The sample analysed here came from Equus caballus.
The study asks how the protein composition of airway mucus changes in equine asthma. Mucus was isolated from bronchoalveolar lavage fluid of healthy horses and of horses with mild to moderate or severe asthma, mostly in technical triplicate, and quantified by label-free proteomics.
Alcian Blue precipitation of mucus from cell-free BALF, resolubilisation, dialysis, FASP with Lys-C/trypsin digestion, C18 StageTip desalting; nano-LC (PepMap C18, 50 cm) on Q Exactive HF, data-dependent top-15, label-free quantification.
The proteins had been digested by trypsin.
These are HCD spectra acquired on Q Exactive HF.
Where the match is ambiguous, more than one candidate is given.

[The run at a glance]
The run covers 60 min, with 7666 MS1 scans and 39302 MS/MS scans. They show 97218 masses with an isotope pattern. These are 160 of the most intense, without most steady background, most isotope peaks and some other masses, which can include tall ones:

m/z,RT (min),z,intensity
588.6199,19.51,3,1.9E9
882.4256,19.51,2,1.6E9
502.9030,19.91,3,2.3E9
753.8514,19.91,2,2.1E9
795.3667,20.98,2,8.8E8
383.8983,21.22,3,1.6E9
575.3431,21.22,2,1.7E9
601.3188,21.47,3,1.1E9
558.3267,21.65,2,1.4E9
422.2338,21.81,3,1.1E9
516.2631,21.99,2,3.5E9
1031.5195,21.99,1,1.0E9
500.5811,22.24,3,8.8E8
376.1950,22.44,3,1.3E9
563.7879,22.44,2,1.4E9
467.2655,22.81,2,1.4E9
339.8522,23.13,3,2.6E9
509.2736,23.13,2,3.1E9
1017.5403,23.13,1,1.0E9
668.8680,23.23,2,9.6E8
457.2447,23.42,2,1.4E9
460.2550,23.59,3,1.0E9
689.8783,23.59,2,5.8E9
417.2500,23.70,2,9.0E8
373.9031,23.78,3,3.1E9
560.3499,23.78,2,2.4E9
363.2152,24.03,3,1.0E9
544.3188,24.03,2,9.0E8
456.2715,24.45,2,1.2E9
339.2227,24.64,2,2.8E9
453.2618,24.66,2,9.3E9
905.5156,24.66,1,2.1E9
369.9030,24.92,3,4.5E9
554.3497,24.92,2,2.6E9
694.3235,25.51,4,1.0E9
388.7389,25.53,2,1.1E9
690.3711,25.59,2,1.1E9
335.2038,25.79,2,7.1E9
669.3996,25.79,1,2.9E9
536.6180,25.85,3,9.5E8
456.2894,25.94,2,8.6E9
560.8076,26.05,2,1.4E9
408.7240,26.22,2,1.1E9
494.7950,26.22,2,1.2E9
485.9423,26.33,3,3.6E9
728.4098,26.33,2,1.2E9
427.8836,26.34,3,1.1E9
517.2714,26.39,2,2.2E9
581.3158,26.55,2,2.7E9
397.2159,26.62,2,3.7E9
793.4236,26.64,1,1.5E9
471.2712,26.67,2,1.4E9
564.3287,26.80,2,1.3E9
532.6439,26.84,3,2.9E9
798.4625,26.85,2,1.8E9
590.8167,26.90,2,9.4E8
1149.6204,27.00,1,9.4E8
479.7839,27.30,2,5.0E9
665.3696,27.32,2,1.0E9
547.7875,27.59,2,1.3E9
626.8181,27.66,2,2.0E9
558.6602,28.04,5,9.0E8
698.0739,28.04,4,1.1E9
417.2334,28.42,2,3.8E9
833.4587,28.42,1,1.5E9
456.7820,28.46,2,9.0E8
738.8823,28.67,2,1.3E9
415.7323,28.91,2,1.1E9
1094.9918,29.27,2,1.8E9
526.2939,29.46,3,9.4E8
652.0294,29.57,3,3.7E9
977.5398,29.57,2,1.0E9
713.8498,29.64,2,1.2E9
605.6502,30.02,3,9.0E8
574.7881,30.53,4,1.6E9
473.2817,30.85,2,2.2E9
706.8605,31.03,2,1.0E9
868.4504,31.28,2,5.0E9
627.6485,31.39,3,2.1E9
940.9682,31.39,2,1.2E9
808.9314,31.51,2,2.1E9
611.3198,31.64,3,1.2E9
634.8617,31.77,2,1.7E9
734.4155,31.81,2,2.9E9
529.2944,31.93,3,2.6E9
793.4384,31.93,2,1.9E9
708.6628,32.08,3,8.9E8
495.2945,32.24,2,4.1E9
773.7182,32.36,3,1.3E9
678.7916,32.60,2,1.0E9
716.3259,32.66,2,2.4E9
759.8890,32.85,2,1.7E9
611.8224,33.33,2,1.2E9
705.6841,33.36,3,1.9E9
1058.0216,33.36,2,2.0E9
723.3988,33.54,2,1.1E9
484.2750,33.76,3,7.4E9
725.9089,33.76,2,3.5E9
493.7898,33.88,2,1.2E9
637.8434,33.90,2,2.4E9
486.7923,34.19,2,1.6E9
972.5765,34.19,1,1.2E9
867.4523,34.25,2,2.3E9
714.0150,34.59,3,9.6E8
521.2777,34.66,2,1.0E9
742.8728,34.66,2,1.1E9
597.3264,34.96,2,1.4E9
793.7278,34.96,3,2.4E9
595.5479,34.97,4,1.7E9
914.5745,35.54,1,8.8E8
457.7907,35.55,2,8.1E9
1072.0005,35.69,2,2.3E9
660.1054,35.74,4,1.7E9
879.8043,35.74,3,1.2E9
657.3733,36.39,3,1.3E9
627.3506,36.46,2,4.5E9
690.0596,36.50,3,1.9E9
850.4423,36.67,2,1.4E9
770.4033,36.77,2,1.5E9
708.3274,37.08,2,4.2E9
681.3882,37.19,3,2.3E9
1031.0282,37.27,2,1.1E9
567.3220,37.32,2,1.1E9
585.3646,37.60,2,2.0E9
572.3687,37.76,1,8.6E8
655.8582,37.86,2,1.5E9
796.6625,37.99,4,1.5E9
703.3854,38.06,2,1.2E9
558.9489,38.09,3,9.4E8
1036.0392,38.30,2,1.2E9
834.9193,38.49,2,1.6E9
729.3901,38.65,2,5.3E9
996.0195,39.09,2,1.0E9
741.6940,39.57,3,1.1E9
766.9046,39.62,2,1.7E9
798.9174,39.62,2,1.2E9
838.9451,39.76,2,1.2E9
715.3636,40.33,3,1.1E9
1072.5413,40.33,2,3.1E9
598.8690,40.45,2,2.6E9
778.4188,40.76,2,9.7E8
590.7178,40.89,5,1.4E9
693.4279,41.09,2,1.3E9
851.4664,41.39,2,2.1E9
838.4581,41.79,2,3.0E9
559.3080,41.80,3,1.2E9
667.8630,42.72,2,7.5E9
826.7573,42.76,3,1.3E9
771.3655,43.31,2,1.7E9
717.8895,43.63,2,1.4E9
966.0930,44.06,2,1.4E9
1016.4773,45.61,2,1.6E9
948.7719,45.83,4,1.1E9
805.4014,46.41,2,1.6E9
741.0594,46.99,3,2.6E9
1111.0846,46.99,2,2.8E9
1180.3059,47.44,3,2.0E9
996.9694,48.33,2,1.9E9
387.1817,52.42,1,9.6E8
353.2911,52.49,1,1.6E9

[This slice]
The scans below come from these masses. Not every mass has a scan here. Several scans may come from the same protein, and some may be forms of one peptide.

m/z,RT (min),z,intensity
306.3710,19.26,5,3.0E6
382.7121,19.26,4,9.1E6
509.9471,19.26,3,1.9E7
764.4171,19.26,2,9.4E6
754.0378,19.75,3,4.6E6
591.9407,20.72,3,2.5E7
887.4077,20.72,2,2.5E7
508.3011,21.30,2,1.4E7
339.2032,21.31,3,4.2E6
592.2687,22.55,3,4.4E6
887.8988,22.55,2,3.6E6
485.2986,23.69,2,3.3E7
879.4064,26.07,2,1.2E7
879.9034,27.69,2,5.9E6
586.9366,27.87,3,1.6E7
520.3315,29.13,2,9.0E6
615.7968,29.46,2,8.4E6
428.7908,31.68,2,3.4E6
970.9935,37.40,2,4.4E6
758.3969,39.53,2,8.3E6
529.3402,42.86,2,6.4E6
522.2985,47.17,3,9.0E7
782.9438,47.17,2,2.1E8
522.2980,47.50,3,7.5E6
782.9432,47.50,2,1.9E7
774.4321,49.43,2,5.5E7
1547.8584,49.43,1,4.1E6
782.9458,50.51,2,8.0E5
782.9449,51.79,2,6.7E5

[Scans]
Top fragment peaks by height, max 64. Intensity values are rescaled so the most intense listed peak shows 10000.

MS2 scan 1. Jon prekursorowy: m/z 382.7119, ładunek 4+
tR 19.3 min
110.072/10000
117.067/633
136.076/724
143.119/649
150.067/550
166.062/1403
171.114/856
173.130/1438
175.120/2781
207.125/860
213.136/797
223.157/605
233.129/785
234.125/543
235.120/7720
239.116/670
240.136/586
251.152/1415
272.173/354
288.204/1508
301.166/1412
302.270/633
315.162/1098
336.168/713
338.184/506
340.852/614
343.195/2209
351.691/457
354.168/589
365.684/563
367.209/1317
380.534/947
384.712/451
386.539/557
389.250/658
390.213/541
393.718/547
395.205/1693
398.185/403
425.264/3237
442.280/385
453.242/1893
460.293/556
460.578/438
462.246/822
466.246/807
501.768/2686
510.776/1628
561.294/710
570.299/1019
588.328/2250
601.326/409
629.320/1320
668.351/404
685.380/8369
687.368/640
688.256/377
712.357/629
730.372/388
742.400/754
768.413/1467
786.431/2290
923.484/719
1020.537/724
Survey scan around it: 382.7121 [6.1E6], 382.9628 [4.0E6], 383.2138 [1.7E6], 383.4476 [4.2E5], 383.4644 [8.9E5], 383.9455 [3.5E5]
Call: LGSLHPHTPYHIR [0.99]
Source protein: Tyrosine-protein kinase receptor UFO (AXL, F6VEV4)
Labelled peaks: [(110.072, "imm H"), (136.076, "imm Y"), (143.119, "a2"), (171.114, "b2"), (175.120, "y1"), (207.125, "internal HP-CO"), (213.136, "y3²⁺"), (223.157, "internal LH-CO"), (235.120, "internal HP"), (239.116, "internal HT"), (240.136, "b3-H2O"), (251.152, "internal LH"), (288.204, "y2"), (336.168, "internal PHT"), (338.184, "internal SLH"), (340.852, "y8³⁺"), (343.195, "y5²⁺"), (384.712, "y6-H2O²⁺"), (386.539, "y9³⁺"), (393.718, "y6²⁺"), (395.205, "internal GSLH"), (398.185, "internal PYH"), (425.264, "y3"), (453.242, "y11³⁺"), (462.246, "y7²⁺"), (501.768, "y8-H2O²⁺"), (510.776, "y8²⁺"), (570.299, "y9-H2O²⁺"), (588.328, "y4"), (668.351, "y5-NH3"), (685.380, "y5"), (742.400, "b7"), (768.413, "y6-H2O"), (786.431, "y6"), (923.484, "y7"), (1020.537, "y8")]

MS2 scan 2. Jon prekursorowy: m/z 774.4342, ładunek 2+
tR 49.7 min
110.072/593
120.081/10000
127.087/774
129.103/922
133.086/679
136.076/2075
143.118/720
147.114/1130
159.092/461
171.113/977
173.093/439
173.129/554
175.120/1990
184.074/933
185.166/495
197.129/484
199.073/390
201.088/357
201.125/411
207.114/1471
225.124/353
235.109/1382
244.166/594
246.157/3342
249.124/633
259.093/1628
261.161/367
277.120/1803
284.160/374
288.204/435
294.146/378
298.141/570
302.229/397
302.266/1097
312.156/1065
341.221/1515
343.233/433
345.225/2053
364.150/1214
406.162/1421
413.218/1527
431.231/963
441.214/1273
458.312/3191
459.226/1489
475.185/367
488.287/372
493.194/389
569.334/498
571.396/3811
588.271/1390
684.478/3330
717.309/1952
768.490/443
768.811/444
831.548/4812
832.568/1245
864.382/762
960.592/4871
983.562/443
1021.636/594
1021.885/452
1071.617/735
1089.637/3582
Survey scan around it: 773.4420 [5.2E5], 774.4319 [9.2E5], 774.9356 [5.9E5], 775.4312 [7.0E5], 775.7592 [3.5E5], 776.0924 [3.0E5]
Call: [Gln->pyro-Glu]-QLSFEEFIILVAR [0.99]
Source protein: Protein S100-A9 (S100A9, A0A9L0SP56)
Labelled peaks: [(120.081, "imm F"), (143.118, "internal VA-CO"), (171.113, "internal VA"), (173.129, "internal LS-CO"), (175.120, "y1"), (197.129, "a2"), (201.125, "internal LS"), (207.114, "b2-H2O"), (225.124, "b2"), (235.109, "internal SF"), (246.157, "y2"), (249.124, "internal FE-CO"), (259.093, "internal EE"), (261.161, "internal FI"), (277.120, "internal FE"), (284.160, "a3"), (294.146, "b3-H2O"), (312.156, "b3"), (345.225, "y3"), (364.150, "internal SFE"), (406.162, "internal FEE"), (431.231, "a4"), (441.214, "b4-H2O"), (458.312, "y4"), (459.226, "b4"), (493.194, "internal SFEE"), (571.396, "y5"), (588.271, "b5"), (684.478, "y6"), (717.309, "b6"), (831.548, "y7"), (864.382, "b7"), (960.592, "y8"), (1071.617, "y9-H2O"), (1089.637, "y9")]

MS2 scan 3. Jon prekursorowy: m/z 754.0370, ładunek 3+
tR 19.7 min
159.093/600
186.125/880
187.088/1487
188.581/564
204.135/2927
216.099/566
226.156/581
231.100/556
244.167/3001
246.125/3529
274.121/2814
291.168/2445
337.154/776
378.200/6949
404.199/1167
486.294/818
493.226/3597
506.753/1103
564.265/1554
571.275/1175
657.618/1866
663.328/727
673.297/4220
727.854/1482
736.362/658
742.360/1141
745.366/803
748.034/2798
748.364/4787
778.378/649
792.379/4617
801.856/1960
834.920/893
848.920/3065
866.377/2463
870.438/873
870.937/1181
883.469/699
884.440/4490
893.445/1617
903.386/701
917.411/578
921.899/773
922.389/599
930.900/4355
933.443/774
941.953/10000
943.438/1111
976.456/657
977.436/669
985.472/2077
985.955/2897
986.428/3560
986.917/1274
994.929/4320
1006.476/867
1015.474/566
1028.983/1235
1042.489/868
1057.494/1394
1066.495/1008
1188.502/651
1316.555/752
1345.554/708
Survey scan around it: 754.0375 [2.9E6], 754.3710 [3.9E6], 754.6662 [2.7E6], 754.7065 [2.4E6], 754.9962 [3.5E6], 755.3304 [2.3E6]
Call: no reliable match

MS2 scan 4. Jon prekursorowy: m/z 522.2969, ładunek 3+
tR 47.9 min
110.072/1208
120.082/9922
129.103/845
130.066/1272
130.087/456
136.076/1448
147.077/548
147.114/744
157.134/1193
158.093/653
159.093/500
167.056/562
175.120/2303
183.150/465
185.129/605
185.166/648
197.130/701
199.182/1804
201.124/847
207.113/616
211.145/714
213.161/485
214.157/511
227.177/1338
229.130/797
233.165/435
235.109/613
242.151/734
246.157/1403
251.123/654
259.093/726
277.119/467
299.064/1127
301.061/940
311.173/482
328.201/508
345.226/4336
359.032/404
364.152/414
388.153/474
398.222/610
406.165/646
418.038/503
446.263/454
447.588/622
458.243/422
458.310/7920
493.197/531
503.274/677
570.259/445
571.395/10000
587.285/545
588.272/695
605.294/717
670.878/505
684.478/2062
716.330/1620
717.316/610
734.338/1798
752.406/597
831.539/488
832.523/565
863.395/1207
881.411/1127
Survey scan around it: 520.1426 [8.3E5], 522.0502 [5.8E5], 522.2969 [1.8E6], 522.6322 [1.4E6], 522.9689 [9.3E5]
Against scan 2, this peptide measures about 17.02 Da heavier. Shared peaks include scan 2's y1, y2, y3, y4, y5 and y6. Shifted by that mass: scan 2's b5 to 605.294, b6 to 734.338, b7 to 881.411.
Call: QLSFEEFIILVAR [0.99]
Source protein: Protein S100-A9 (S100A9, A0A9L0SP56)
Labelled peaks: [(120.082, "imm F"), (158.093, "y1-NH3"), (175.120, "y1"), (185.166, "internal LV-CO"), (199.182, "internal II-CO"), (201.124, "internal LS"), (207.113, "internal SF-CO"), (213.161, "internal LV"), (214.157, "a2"), (227.177, "internal II"), (229.130, "y2-NH3"), (235.109, "internal SF"), (242.151, "b2"), (246.157, "y2"), (259.093, "internal EE"), (277.119, "internal FE"), (311.173, "b3-H2O"), (328.201, "y3-NH3"), (345.226, "y3"), (364.152, "internal SFE"), (388.153, "internal FEE-H2O"), (406.165, "internal FEE"), (458.243, "b4-H2O"), (458.310, "y4"), (493.197, "internal SFEE"), (571.395, "y5"), (587.285, "b5-H2O"), (588.272, "b5-NH3"), (605.294, "b5"), (684.478, "y6"), (716.330, "b6-H2O"), (717.316, "b6-NH3"), (734.338, "b6"), (863.395, "b7-H2O"), (881.411, "b7")]

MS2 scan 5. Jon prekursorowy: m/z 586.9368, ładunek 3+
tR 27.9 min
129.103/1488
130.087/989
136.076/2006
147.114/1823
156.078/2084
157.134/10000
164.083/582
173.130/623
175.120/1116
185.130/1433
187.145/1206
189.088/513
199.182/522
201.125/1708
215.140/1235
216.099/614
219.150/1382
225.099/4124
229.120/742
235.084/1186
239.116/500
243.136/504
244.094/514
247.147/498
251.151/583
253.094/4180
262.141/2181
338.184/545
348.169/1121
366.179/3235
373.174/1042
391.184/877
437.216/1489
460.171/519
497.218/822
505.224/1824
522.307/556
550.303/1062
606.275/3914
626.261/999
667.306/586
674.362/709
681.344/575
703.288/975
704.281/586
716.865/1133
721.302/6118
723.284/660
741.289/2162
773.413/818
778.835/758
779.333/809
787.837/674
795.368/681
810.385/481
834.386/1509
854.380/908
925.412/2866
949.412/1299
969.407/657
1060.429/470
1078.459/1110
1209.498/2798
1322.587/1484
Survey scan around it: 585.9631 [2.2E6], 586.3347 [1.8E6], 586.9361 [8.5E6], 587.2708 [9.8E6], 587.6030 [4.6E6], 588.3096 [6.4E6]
Call: AIN[Deamidated]HIMEDLDTNEDK [0.95]
Source protein: Protein S100-A9 (S100A9, A0A9L0SP56)
Labelled peaks: [(129.103, "y1-H2O"), (130.087, "y1-NH3"), (147.114, "y1"), (157.134, "a2"), (185.130, "b2"), (201.125, "internal IN[Deamidated]-CO"), (216.099, "internal TN"), (225.099, "internal N[Deamidated]H-CO"), (229.120, "internal IN[Deamidated]"), (244.094, "internal NE"), (251.151, "internal HI"), (253.094, "internal N[Deamidated]H"), (262.141, "y2"), (366.179, "internal IN[Deamidated]H"), (373.174, "y3-H2O"), (391.184, "y3"), (437.216, "b4"), (460.171, "internal DTNE"), (497.218, "internal N[Deamidated]HIM"), (505.224, "y4"), (522.307, "a5"), (550.303, "b5"), (606.275, "y5"), (681.344, "b6"), (703.288, "y6-H2O"), (704.281, "y6-NH3"), (721.302, "y6"), (778.835, "y13-H2O²⁺"), (779.333, "y13-H2O²⁺+i"), (787.837, "y13²⁺"), (810.385, "b7"), (834.386, "y7"), (925.412, "b8"), (949.412, "y8"), (1078.459, "y9"), (1209.498, "y10"), (1322.587, "y11")]

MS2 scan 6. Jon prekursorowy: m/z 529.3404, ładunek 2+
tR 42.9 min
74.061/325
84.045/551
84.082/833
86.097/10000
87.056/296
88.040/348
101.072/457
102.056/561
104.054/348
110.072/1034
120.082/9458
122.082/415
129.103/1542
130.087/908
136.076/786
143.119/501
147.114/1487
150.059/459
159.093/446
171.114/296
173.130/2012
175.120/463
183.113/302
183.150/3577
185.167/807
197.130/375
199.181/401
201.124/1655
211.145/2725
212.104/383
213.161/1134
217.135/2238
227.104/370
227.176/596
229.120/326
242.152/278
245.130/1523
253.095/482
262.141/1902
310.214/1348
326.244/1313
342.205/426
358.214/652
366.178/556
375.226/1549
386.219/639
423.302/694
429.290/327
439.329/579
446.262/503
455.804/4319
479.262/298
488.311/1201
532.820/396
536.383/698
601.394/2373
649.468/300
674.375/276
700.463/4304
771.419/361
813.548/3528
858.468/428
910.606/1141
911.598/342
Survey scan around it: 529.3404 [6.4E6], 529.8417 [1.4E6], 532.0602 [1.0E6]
Call: FPLVLLLDK [0.99]
Source protein: Leucyl-cystinyl aminopeptidase (LNPEP, A0A9L0TDM5)
Labelled peaks: [(84.082, "imm K-NH3"), (86.097, "imm L/I"), (88.040, "imm D"), (120.082, "imm F"), (129.103, "y1-H2O"), (130.087, "y1-NH3"), (147.114, "y1"), (183.150, "internal PL-CO"), (185.167, "internal LV-CO"), (199.181, "internal LL-CO"), (201.124, "internal LD-CO"), (211.145, "internal PL"), (213.161, "internal LV"), (217.135, "a2"), (227.176, "internal LL"), (229.120, "internal LD"), (245.130, "b2"), (262.141, "y2"), (310.214, "internal PLV"), (326.244, "internal LVL"), (342.205, "internal LLD"), (358.214, "b3"), (375.226, "y3"), (423.302, "internal PLVL"), (439.329, "internal LVLL"), (455.804, "y8²⁺"), (488.311, "y4"), (536.383, "internal PLVLL"), (601.394, "y5"), (649.468, "internal PLVLLL"), (700.463, "y6"), (813.548, "y7"), (910.606, "y8")]

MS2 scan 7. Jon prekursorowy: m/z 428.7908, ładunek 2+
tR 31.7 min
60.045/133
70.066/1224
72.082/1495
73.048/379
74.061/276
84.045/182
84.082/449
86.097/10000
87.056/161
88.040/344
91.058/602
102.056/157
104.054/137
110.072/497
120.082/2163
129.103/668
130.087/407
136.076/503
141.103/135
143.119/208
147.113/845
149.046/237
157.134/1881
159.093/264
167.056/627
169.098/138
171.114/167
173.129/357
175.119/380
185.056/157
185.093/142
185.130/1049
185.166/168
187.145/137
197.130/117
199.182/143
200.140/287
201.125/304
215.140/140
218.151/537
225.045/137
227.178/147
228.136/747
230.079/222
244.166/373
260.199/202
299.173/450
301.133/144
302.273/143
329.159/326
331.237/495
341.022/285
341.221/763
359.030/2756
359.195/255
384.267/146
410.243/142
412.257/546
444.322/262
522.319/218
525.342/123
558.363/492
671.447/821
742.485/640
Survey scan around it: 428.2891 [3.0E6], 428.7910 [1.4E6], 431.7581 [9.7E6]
Call: unidentified

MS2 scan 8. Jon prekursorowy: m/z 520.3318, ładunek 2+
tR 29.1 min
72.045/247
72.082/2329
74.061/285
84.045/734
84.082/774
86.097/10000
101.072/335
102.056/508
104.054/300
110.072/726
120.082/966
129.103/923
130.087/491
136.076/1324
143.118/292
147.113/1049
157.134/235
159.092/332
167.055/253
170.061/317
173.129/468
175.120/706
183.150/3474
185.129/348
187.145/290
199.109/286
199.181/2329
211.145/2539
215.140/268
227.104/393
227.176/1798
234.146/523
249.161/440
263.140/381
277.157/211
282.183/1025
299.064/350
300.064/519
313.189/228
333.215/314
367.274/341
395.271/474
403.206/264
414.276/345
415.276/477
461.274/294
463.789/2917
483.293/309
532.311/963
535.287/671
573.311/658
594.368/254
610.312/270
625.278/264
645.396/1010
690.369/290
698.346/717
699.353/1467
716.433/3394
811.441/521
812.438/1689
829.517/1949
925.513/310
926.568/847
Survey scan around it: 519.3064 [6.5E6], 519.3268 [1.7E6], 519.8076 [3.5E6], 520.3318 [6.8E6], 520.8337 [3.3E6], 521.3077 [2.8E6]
Call: IPLAIAQVSK [0.99]
Source protein: NADH dehydrogenase [ubiquinone] 1 alpha subcomplex subunit 9, mitochondrial (K9K273)
Labelled peaks: [(72.082, "imm V"), (84.045, "imm Q-NH3"), (84.082, "imm K-NH3"), (86.097, "imm L/I"), (101.072, "imm Q"), (129.103, "y1-H2O"), (130.087, "y1-NH3"), (147.113, "y1"), (157.134, "internal LA-CO"), (183.150, "a2"), (185.129, "internal LA"), (211.145, "b2"), (234.146, "y2"), (282.183, "internal PLA"), (313.189, "internal IAQ"), (333.215, "y3"), (367.274, "a4"), (395.271, "b4"), (461.274, "y4"), (463.789, "y9²⁺"), (532.311, "y5"), (594.368, "internal PLAIAQ"), (645.396, "y6"), (716.433, "y7"), (829.517, "y8"), (926.568, "y9")]

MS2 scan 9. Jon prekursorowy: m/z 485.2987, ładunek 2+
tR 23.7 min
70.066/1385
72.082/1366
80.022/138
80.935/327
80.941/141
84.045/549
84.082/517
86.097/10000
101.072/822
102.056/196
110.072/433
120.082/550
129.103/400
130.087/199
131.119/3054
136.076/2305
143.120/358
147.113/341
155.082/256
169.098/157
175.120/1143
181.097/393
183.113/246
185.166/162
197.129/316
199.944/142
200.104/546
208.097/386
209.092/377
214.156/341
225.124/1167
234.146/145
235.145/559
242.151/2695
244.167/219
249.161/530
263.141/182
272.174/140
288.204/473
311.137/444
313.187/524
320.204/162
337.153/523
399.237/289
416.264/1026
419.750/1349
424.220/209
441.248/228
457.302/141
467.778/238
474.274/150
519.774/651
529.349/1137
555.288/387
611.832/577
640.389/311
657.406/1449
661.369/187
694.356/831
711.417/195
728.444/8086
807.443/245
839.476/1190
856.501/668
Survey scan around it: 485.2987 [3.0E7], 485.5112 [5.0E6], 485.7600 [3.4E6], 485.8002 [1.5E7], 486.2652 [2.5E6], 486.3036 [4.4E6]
Call: LQAQIQIR [0.99]
Source protein: Macrosialin (CD68, Q6RG76)
Labelled peaks: [(84.045, "imm Q-NH3"), (86.097, "imm L/I"), (101.072, "imm Q"), (175.120, "y1"), (200.104, "internal QA"), (214.156, "a2"), (225.124, "b2-NH3"), (242.151, "b2"), (288.204, "y2"), (313.187, "b3"), (399.237, "y3-NH3"), (416.264, "y3"), (424.220, "b4-NH3"), (441.248, "b4"), (529.349, "y4"), (657.406, "y5"), (711.417, "y6-NH3"), (728.444, "y6"), (839.476, "y7-NH3"), (856.501, "y7")]

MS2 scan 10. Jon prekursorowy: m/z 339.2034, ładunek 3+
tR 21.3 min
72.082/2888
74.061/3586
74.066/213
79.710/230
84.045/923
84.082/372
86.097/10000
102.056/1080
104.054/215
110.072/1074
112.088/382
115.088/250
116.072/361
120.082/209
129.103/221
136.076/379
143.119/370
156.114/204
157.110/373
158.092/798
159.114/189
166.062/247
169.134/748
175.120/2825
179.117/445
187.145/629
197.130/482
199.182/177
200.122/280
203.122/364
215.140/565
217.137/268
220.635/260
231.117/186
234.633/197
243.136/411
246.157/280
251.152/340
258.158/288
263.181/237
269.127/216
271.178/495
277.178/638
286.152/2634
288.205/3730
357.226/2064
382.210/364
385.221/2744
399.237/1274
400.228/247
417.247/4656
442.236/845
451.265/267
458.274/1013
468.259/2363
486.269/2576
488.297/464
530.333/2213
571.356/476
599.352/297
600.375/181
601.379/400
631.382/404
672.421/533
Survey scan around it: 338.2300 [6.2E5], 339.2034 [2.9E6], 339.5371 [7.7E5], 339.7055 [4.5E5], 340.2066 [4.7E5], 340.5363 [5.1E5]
Call: REVTLELR [0.99]
Source protein: Tyrosine-protein kinase receptor UFO (AXL, F6VEV4)
Labelled peaks: [(72.082, "imm V"), (74.061, "imm T"), (84.045, "imm E-H2O"), (86.097, "imm L/I"), (102.056, "imm E"), (112.088, "imm R-NH3"), (157.110, "y1-H2O"), (158.092, "y1-NH3"), (175.120, "y1"), (187.145, "internal TL-CO"), (197.130, "internal TL-H2O"), (200.122, "y3-H2O²⁺"), (215.140, "internal TL"), (234.633, "b4-H2O²⁺"), (243.136, "internal LE"), (258.158, "a2"), (269.127, "b2-NH3"), (271.178, "y2-NH3"), (286.152, "b2"), (288.205, "y2"), (357.226, "a3"), (385.221, "b3"), (399.237, "y3-H2O"), (417.247, "y3"), (458.274, "a4"), (468.259, "b4-H2O"), (486.269, "b4"), (530.333, "y4"), (571.356, "a5"), (599.352, "b5"), (631.382, "y5")]

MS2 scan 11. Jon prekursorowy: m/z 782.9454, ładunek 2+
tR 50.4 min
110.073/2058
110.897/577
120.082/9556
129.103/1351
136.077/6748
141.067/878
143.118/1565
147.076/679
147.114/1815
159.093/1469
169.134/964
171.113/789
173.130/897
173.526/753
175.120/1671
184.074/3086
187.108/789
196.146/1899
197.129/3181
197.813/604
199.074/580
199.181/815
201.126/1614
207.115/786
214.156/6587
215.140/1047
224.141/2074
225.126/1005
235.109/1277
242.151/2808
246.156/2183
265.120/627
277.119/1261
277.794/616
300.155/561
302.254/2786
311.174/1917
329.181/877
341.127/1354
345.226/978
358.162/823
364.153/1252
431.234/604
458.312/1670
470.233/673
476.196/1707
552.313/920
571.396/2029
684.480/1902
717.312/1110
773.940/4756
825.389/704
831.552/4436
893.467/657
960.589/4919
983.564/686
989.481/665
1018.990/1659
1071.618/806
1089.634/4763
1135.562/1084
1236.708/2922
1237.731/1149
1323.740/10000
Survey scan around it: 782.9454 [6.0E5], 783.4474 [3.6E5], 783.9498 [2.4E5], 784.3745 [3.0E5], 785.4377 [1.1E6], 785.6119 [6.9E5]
The same neutral mass as scan 4, at another charge, but 3 min later. Shared peaks include scan 4's b2, y1, y2, y3, y4, y5 and y6.
Call: QLSFEEFIILVAR [0.99]
Source protein: Protein S100-A9 (S100A9, A0A9L0SP56)
Labelled peaks: [(120.082, "imm F"), (143.118, "internal VA-CO"), (171.113, "internal VA"), (173.130, "internal LS-CO"), (175.120, "y1"), (201.126, "internal LS"), (207.115, "internal SF-CO"), (214.156, "a2"), (224.141, "b2-H2O"), (225.126, "b2-NH3"), (235.109, "internal SF"), (242.151, "b2"), (246.156, "y2"), (277.119, "internal FE"), (311.174, "b3-H2O"), (329.181, "b3"), (345.226, "y3"), (364.153, "internal SFE"), (458.312, "y4"), (571.396, "y5"), (684.480, "y6"), (717.312, "b6-NH3"), (773.940, "prec-H2O²⁺"), (831.552, "y7"), (960.589, "y8"), (1071.618, "y9-H2O"), (1089.634, "y9"), (1236.708, "y10"), (1323.740, "y11")]

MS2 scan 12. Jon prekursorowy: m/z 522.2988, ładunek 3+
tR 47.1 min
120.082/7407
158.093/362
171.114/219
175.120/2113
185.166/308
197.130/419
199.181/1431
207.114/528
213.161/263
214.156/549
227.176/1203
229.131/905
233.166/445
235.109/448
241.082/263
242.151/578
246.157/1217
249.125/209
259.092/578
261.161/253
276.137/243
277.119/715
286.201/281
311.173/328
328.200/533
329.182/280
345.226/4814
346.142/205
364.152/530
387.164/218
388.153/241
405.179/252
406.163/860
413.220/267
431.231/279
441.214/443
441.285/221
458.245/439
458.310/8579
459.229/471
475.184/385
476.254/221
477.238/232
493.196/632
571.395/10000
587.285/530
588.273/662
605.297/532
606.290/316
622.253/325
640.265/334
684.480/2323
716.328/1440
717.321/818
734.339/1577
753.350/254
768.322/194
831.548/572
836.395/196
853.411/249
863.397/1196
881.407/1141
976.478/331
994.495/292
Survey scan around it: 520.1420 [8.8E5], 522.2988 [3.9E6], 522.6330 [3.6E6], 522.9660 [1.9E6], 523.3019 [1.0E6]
Same neutral mass as scan 11, in a different charge state, but 3 min earlier. The peaks in common include that scan's b3, y1, y2, y3, y4, y5, y6 and y7.
Call: QLSFEEFIILVAR [0.99]
Source protein: Protein S100-A9 (S100A9, A0A9L0SP56)
Labelled peaks: [(120.082, "imm F"), (158.093, "y1-NH3"), (171.114, "internal VA"), (175.120, "y1"), (185.166, "internal LV-CO"), (199.181, "internal II-CO"), (207.114, "internal SF-CO"), (213.161, "internal LV"), (214.156, "a2"), (227.176, "internal II"), (229.131, "y2-NH3"), (233.166, "internal FI-CO"), (235.109, "internal SF"), (241.082, "internal EE-H2O"), (242.151, "b2"), (246.157, "y2"), (249.125, "internal FE-CO"), (259.092, "internal EE"), (261.161, "internal FI"), (277.119, "internal FE"), (286.201, "y5²⁺"), (311.173, "b3-H2O"), (328.200, "y3-NH3"), (329.182, "b3"), (345.226, "y3"), (346.142, "internal SFE-H2O"), (364.152, "internal SFE"), (388.153, "internal FEE-H2O"), (406.163, "internal FEE"), (441.285, "y4-NH3"), (458.245, "b4-H2O"), (458.310, "y4"), (459.229, "b4-NH3"), (476.254, "b4"), (477.238, "internal LSFE"), (493.196, "internal SFEE"), (571.395, "y5"), (587.285, "b5-H2O"), (588.273, "b5-NH3"), (605.297, "b5"), (684.480, "y6"), (716.328, "b6-H2O"), (734.339, "b6"), (831.548, "y7"), (853.411, "a7"), (863.397, "b7-H2O"), (881.407, "b7"), (976.478, "b8-H2O"), (994.495, "b8")]

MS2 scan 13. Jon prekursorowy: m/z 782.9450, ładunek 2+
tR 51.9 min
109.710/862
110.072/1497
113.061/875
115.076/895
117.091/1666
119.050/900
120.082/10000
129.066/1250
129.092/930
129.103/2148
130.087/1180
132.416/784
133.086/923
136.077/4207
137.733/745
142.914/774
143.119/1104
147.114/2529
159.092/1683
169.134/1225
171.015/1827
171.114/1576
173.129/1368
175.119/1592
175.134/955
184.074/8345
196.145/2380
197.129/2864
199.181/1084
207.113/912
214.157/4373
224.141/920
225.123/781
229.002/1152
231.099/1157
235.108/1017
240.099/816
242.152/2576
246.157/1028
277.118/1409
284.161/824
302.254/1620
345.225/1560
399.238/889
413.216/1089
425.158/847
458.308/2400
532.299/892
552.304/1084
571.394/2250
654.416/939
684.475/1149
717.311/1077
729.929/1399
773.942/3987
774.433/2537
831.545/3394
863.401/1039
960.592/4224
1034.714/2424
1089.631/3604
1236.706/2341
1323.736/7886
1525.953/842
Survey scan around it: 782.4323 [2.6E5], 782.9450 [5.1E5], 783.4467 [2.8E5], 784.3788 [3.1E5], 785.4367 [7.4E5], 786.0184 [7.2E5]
The same precursor as scan 11. Shared peaks include scan 11's y4, y5, y6, y7, y8, y9, y10 and y11.
Call: QLSFEEFIILVAR [0.99]
Source protein: Protein S100-A9 (S100A9, A0A9L0SP56)
Labelled peaks: [(120.082, "imm F"), (143.119, "internal VA-CO"), (171.114, "internal VA"), (175.119, "y1"), (207.113, "internal SF-CO"), (214.157, "a2"), (224.141, "b2-H2O"), (225.123, "b2-NH3"), (235.108, "internal SF"), (242.152, "b2"), (246.157, "y2"), (277.118, "internal FE"), (345.225, "y3"), (458.308, "y4"), (571.394, "y5"), (684.475, "y6"), (717.311, "b6-NH3"), (773.942, "prec-H2O²⁺"), (774.433, "prec-NH3²⁺"), (831.545, "y7"), (863.401, "b7-H2O"), (960.592, "y8"), (1089.631, "y9"), (1236.706, "y10"), (1323.736, "y11")]

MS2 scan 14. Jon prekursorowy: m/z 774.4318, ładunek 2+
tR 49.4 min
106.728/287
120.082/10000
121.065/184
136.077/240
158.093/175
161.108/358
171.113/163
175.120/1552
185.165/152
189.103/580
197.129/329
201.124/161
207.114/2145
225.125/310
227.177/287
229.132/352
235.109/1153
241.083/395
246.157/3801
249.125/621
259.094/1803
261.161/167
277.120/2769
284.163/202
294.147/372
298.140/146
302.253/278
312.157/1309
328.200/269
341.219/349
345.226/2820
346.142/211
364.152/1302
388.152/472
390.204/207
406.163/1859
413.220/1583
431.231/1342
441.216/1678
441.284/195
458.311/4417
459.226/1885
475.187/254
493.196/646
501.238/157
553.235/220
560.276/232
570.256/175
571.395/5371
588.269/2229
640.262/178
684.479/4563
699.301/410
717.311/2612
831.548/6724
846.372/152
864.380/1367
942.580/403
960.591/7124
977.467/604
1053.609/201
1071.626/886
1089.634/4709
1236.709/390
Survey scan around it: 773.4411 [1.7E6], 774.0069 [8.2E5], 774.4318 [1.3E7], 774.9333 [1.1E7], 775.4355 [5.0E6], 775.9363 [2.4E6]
The same precursor as scan 2 and at about the same time. Shared peaks include scan 2's y2, y3, y4, y5, y6, y7, y8 and y9.
Call: [Gln->pyro-Glu]-QLSFEEFIILVAR [0.99]
Source protein: Protein S100-A9 (S100A9, A0A9L0SP56)
Labelled peaks: [(120.082, "imm F"), (158.093, "y1-NH3"), (171.113, "internal VA"), (175.120, "y1"), (197.129, "a2"), (201.124, "internal LS"), (207.114, "b2-H2O"), (225.125, "b2"), (227.177, "internal II"), (229.132, "y2-NH3"), (235.109, "internal SF"), (241.083, "internal EE-H2O"), (246.157, "y2"), (249.125, "internal FE-CO"), (259.094, "internal EE"), (261.161, "internal FI"), (277.120, "internal FE"), (284.163, "a3"), (294.147, "b3-H2O"), (312.157, "b3"), (328.200, "y3-NH3"), (345.226, "y3"), (346.142, "internal SFE-H2O"), (364.152, "internal SFE"), (388.152, "internal FEE-H2O"), (390.204, "internal EFI"), (406.163, "internal FEE"), (431.231, "a4"), (441.216, "b4-H2O"), (441.284, "y4-NH3"), (458.311, "y4"), (459.226, "b4"), (493.196, "internal SFEE"), (553.235, "internal FEEF"), (560.276, "a5"), (570.256, "b5-H2O"), (571.395, "y5"), (588.269, "b5"), (684.479, "y6"), (699.301, "b6-H2O"), (717.311, "b6"), (831.548, "y7"), (846.372, "b7-H2O"), (864.380, "b7"), (942.580, "y8-H2O"), (960.591, "y8"), (977.467, "b8"), (1071.626, "y9-H2O"), (1089.634, "y9"), (1236.709, "y10")]

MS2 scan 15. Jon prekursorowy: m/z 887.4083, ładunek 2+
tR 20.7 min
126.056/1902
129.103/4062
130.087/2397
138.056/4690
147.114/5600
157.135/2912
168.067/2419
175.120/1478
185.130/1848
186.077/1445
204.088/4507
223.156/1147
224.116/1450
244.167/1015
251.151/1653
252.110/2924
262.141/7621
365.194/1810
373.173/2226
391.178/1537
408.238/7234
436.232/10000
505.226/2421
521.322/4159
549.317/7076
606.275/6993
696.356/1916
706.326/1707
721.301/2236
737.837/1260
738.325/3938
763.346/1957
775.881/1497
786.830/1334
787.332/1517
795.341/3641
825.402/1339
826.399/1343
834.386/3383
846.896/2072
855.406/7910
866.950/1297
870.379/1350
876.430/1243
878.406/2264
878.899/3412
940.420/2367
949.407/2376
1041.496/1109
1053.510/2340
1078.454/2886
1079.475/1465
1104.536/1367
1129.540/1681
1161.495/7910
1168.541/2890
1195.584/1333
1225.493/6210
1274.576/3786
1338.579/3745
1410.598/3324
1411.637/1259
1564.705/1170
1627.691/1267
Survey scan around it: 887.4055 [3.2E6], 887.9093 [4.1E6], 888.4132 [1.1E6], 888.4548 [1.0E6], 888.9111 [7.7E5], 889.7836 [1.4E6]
Against scan 5, the neutral mass is about 15.01 Da heavier. The peaks in common include scan 5's y2, y3, y4, y5, y6, y7, y8 and y9. Moved by the same mass, divided by the ion's charge: scan 5's b6 to 696.356, b7 to 825.402, b8 to 940.420, y13²⁺ to 795.341.
Call: AINHIM[Oxidation]EDLDTNEDK [0.99]
Source protein: Protein S100-A9 (S100A9, A0A9L0SP56)
Labelled peaks: [(129.103, "y1-H2O"), (130.087, "y1-NH3"), (147.114, "y1"), (157.135, "a2"), (185.130, "b2"), (223.156, "internal HI-CO"), (224.116, "internal NH-CO"), (251.151, "internal HI"), (252.110, "internal NH"), (262.141, "y2"), (365.194, "internal INH"), (373.173, "y3-H2O"), (391.178, "y3"), (408.238, "a4"), (436.232, "b4"), (505.226, "y4"), (521.322, "a5"), (549.317, "b5"), (606.275, "y5"), (696.356, "b6"), (706.326, "y12-CH4SO²⁺"), (721.301, "y6"), (738.325, "y12²⁺"), (763.346, "y13-CH4SO²⁺"), (786.830, "y13-NH3²⁺"), (787.332, "y13-NH3²⁺+i"), (795.341, "y13²⁺"), (825.402, "b7"), (826.399, "b7+i"), (834.386, "y7"), (855.406, "prec-CH4SO²⁺"), (876.430, "b8-CH4SO"), (878.406, "prec-H2O²⁺"), (878.899, "prec-NH3²⁺"), (940.420, "b8"), (949.407, "y8"), (1053.510, "b9"), (1078.454, "y9"), (1104.536, "b10-CH4SO"), (1161.495, "y10-CH4SO"), (1168.541, "b10"), (1225.493, "y10"), (1274.576, "y11-CH4SO"), (1338.579, "y11"), (1411.637, "y12-CH4SO"), (1627.691, "b14")]

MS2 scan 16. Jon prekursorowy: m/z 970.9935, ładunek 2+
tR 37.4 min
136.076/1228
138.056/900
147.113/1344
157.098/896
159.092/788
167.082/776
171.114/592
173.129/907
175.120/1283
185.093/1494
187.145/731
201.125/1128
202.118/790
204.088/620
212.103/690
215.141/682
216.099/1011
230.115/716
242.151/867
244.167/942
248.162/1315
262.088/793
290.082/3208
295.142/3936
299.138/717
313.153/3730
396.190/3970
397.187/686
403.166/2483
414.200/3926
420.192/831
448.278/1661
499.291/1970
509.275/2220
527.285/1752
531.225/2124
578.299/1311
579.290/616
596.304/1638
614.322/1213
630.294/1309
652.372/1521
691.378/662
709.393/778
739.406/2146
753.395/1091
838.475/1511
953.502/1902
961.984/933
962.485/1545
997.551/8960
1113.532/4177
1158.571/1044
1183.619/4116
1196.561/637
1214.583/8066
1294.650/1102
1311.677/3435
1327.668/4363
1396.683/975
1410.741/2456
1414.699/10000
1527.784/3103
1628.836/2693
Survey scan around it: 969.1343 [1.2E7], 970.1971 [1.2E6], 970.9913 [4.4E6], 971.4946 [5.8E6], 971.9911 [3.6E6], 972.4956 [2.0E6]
Call: C[Carbamidomethyl]ELQVQGEPPEVTWLR [0.90]
Source protein: Tyrosine-protein kinase receptor UFO (AXL, F6VEV4)
Labelled peaks: [(159.092, "imm W"), (175.120, "y1"), (262.088, "a2"), (290.082, "b2"), (403.166, "b3"), (414.200, "internal VQGE"), (531.225, "b4"), (630.294, "b5"), (961.984, "prec-H2O²⁺"), (962.485, "prec-H2O²⁺+i"), (997.551, "y8"), (1183.619, "y10"), (1294.650, "y11-NH3"), (1311.677, "y11"), (1410.741, "y12")]

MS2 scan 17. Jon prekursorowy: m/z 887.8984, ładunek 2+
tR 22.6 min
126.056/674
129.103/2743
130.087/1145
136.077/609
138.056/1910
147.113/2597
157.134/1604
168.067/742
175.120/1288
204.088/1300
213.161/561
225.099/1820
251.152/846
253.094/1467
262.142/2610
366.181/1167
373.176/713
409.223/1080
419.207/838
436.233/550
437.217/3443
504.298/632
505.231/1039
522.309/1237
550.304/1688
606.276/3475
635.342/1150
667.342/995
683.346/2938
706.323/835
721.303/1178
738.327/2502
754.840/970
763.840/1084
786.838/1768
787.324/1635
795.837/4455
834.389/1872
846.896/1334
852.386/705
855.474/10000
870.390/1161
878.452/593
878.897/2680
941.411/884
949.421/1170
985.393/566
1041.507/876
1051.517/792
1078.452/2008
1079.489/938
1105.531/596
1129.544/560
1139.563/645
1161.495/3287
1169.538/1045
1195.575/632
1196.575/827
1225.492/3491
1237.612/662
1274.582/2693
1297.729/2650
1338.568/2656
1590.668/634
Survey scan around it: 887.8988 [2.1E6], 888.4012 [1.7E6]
Against scan 15, the neutral mass is about 0.98 Da heavier. Shared peaks include scan 15's y5, y6, y7, y8, y9, y10, y11 and y12²⁺. Shifted by that mass, divided by the ion's charge: that scan's b4 to 437.217, b5 to 550.304, b8 to 941.411, b10 to 1169.538, y13²⁺ to 795.837.
Call: AIN[Deamidated]HIM[Oxidation]EDLDTNEDK [0.99]
Source protein: Protein S100-A9 (S100A9, A0A9L0SP56)
Labelled peaks: [(129.103, "y1-H2O"), (130.087, "y1-NH3"), (147.113, "y1"), (157.134, "a2"), (225.099, "internal N[Deamidated]H-CO"), (251.152, "internal HI"), (253.094, "internal N[Deamidated]H"), (262.142, "y2"), (366.181, "internal IN[Deamidated]H"), (373.176, "y3-H2O"), (409.223, "a4"), (419.207, "b4-H2O"), (437.217, "b4"), (505.231, "y4"), (522.309, "a5"), (550.304, "b5"), (606.276, "y5"), (706.323, "y12-CH4SO²⁺"), (721.303, "y6"), (738.327, "y12²⁺"), (763.840, "y13-CH4SO²⁺"), (786.838, "y13-H2O²⁺"), (787.324, "y13-NH3²⁺"), (795.837, "y13²⁺"), (834.389, "y7"), (852.386, "y14²⁺"), (878.897, "prec-H2O²⁺"), (941.411, "b8"), (949.421, "y8"), (1078.452, "y9"), (1161.495, "y10-CH4SO"), (1169.538, "b10"), (1225.492, "y10"), (1274.582, "y11-CH4SO"), (1338.568, "y11"), (1590.668, "y13")]

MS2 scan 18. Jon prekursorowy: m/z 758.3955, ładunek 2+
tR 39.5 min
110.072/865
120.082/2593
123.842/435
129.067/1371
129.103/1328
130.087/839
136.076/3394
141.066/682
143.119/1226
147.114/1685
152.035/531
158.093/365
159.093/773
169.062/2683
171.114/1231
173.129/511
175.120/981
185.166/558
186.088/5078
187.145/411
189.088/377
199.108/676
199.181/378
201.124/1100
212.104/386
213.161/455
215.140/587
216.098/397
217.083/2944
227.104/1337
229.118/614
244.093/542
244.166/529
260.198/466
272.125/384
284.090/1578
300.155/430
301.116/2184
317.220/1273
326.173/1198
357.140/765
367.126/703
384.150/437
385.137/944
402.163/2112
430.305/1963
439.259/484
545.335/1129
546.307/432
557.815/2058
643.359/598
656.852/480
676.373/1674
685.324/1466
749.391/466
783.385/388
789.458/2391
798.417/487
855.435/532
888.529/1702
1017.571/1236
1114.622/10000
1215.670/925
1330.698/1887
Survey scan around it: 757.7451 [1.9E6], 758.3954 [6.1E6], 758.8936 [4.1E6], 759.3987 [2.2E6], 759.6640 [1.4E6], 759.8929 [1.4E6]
Call: GQDTPEVLMDIGLK [0.99]
Source protein: Tyrosine-protein kinase receptor UFO (AXL, F6VEV4)
Labelled peaks: [(129.103, "y1-H2O"), (130.087, "y1-NH3"), (143.119, "internal IG-CO"), (147.114, "y1"), (158.093, "a2"), (169.062, "b2-NH3"), (171.114, "internal IG"), (185.166, "internal VL-CO"), (186.088, "b2"), (189.088, "internal DT-CO"), (199.108, "internal TP"), (201.124, "internal EV-CO"), (213.161, "internal VL"), (216.098, "internal QD-CO"), (217.083, "internal DT"), (227.104, "internal PE"), (229.118, "internal EV"), (244.093, "internal QD"), (260.198, "y2"), (284.090, "b3-NH3"), (301.116, "b3"), (317.220, "y3"), (326.173, "internal PEV"), (384.150, "b4-H2O"), (385.137, "b4-NH3"), (402.163, "b4"), (430.305, "y4"), (439.259, "internal PEVL"), (545.335, "y5"), (557.815, "y10²⁺"), (656.852, "y12-H2O²⁺"), (676.373, "y6"), (685.324, "internal PEVLMD"), (749.391, "prec-H2O²⁺"), (789.458, "y7"), (888.529, "y8"), (1017.571, "y9"), (1114.622, "y10"), (1215.670, "y11"), (1330.698, "y12")]

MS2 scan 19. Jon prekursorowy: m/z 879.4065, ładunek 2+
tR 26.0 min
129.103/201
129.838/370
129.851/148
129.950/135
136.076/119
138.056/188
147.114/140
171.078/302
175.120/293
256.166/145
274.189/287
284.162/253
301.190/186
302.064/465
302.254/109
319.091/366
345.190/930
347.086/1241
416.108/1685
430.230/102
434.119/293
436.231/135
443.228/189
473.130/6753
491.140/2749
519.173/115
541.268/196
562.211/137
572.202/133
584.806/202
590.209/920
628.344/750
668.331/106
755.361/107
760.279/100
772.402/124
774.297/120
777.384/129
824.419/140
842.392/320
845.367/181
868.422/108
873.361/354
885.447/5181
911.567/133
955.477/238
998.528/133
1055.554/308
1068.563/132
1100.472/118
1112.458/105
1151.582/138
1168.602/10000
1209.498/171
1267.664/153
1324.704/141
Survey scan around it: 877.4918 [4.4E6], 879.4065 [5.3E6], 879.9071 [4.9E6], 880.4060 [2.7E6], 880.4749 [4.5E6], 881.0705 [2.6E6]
Against scan 5, the neutral mass is about 0.99 Da lighter. Recurring here: that scan's y1 and y10. Moved by the same mass: scan 5's b4 to 436.231.
Call: AINHIMEDLDTNEDK [0.60]; another sequence or form [0.40]
Source protein: Protein S100-A9 (S100A9, A0A9L0SP56), if the peptide is right
Labelled peaks: [(129.103, "y1-H2O"), (147.114, "y1"), (436.231, "b4"), (1209.498, "y10")]

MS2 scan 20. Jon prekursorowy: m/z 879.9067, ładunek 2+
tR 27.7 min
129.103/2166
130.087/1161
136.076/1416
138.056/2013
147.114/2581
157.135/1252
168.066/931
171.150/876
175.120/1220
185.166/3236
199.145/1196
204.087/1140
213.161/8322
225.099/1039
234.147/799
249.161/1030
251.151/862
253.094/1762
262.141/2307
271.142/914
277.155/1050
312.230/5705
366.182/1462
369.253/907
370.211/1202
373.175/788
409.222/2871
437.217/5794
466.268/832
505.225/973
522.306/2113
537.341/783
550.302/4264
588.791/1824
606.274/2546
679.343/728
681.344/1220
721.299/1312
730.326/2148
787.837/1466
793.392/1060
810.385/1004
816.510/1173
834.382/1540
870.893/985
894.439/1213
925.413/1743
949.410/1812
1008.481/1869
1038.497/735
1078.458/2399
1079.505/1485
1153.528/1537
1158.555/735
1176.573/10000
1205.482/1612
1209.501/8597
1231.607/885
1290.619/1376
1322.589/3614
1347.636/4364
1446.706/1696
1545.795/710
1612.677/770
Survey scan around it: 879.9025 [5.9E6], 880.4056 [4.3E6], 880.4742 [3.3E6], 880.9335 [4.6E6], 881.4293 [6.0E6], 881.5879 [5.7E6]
Same neutral mass as scan 5, at another charge and at about the same time. The peaks in common include scan 5's y5, y6, y7, y8, y9, y10, y11 and y13²⁺.
Call: AIN[Deamidated]HIMEDLDTNEDK [0.99]
Source protein: Protein S100-A9 (S100A9, A0A9L0SP56)
Labelled peaks: [(129.103, "y1-H2O"), (130.087, "y1-NH3"), (147.114, "y1"), (157.135, "a2"), (225.099, "internal N[Deamidated]H-CO"), (251.151, "internal HI"), (253.094, "internal N[Deamidated]H"), (262.141, "y2"), (366.182, "internal IN[Deamidated]H"), (373.175, "y3-H2O"), (409.222, "a4"), (437.217, "b4"), (505.225, "y4"), (522.306, "a5"), (550.302, "b5"), (606.274, "y5"), (681.344, "b6"), (721.299, "y6"), (730.326, "y12²⁺"), (787.837, "y13²⁺"), (810.385, "b7"), (834.382, "y7"), (870.893, "prec-H2O²⁺"), (925.413, "b8"), (949.410, "y8"), (1038.497, "b9"), (1078.458, "y9"), (1153.528, "b10"), (1209.501, "y10"), (1322.589, "y11"), (1612.677, "b14")]

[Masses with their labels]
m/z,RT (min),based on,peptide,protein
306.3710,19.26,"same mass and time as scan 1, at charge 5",LGSLHPHTPYHIR,AXL
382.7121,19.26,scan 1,LGSLHPHTPYHIR,AXL
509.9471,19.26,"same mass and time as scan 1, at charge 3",LGSLHPHTPYHIR,AXL
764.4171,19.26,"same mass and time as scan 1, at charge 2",LGSLHPHTPYHIR,AXL
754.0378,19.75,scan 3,no label,-
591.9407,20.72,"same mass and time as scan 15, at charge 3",AINHIM[Oxidation]EDLDTNEDK,S100A9
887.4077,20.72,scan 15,AINHIM[Oxidation]EDLDTNEDK,S100A9
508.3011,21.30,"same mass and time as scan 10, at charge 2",REVTLELR,AXL
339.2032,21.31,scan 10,REVTLELR,AXL
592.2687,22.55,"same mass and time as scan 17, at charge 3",AIN[Deamidated]HIM[Oxidation]EDLDTNEDK,S100A9
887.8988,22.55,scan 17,AIN[Deamidated]HIM[Oxidation]EDLDTNEDK,S100A9
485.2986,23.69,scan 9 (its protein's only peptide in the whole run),LQAQIQIR,CD68 (rests on one peptide)
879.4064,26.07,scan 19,AINHIMEDLDTNEDK (uncertain),"S100A9, if the peptide is right"
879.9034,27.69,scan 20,AIN[Deamidated]HIMEDLDTNEDK,S100A9
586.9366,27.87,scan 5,AIN[Deamidated]HIMEDLDTNEDK,S100A9
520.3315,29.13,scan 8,IPLAIAQVSK,"NADH dehydrogenase [ubiquinone] 1 alpha subcomplex subunit 9, mitochondrial (K9K273)"
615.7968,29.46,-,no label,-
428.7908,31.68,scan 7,no label,-
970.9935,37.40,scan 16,C[Carbamidomethyl]ELQVQGEPPEVTWLR,AXL
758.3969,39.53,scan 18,GQDTPEVLMDIGLK,AXL
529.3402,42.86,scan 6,FPLVLLLDK,LNPEP
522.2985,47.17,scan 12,QLSFEEFIILVAR,S100A9
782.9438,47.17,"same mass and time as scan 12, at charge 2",QLSFEEFIILVAR,S100A9
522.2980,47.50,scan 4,QLSFEEFIILVAR,S100A9
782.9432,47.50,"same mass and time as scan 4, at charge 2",QLSFEEFIILVAR,S100A9
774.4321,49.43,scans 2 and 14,[Gln->pyro-Glu]-QLSFEEFIILVAR,S100A9
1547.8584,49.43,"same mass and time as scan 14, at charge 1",[Gln->pyro-Glu]-QLSFEEFIILVAR,S100A9
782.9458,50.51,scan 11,QLSFEEFIILVAR,S100A9
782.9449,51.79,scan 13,QLSFEEFIILVAR,S100A9

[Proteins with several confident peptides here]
- Scans 1, 10, 16 and 18: 4 peptides of Tyrosine-protein kinase receptor UFO (AXL, F6VEV4). These scans cover residues 49-64, 289-301 and 366-387 of its 878 residues.
- Scans 2, 4, 5, 11, 12, 13, 14, 15, 17 and 20: 2 peptides of Protein S100-A9 (S100A9, A0A9L0SP56). These scans cover residues 181-208 of its 255 residues. Scan 19 may belong here too.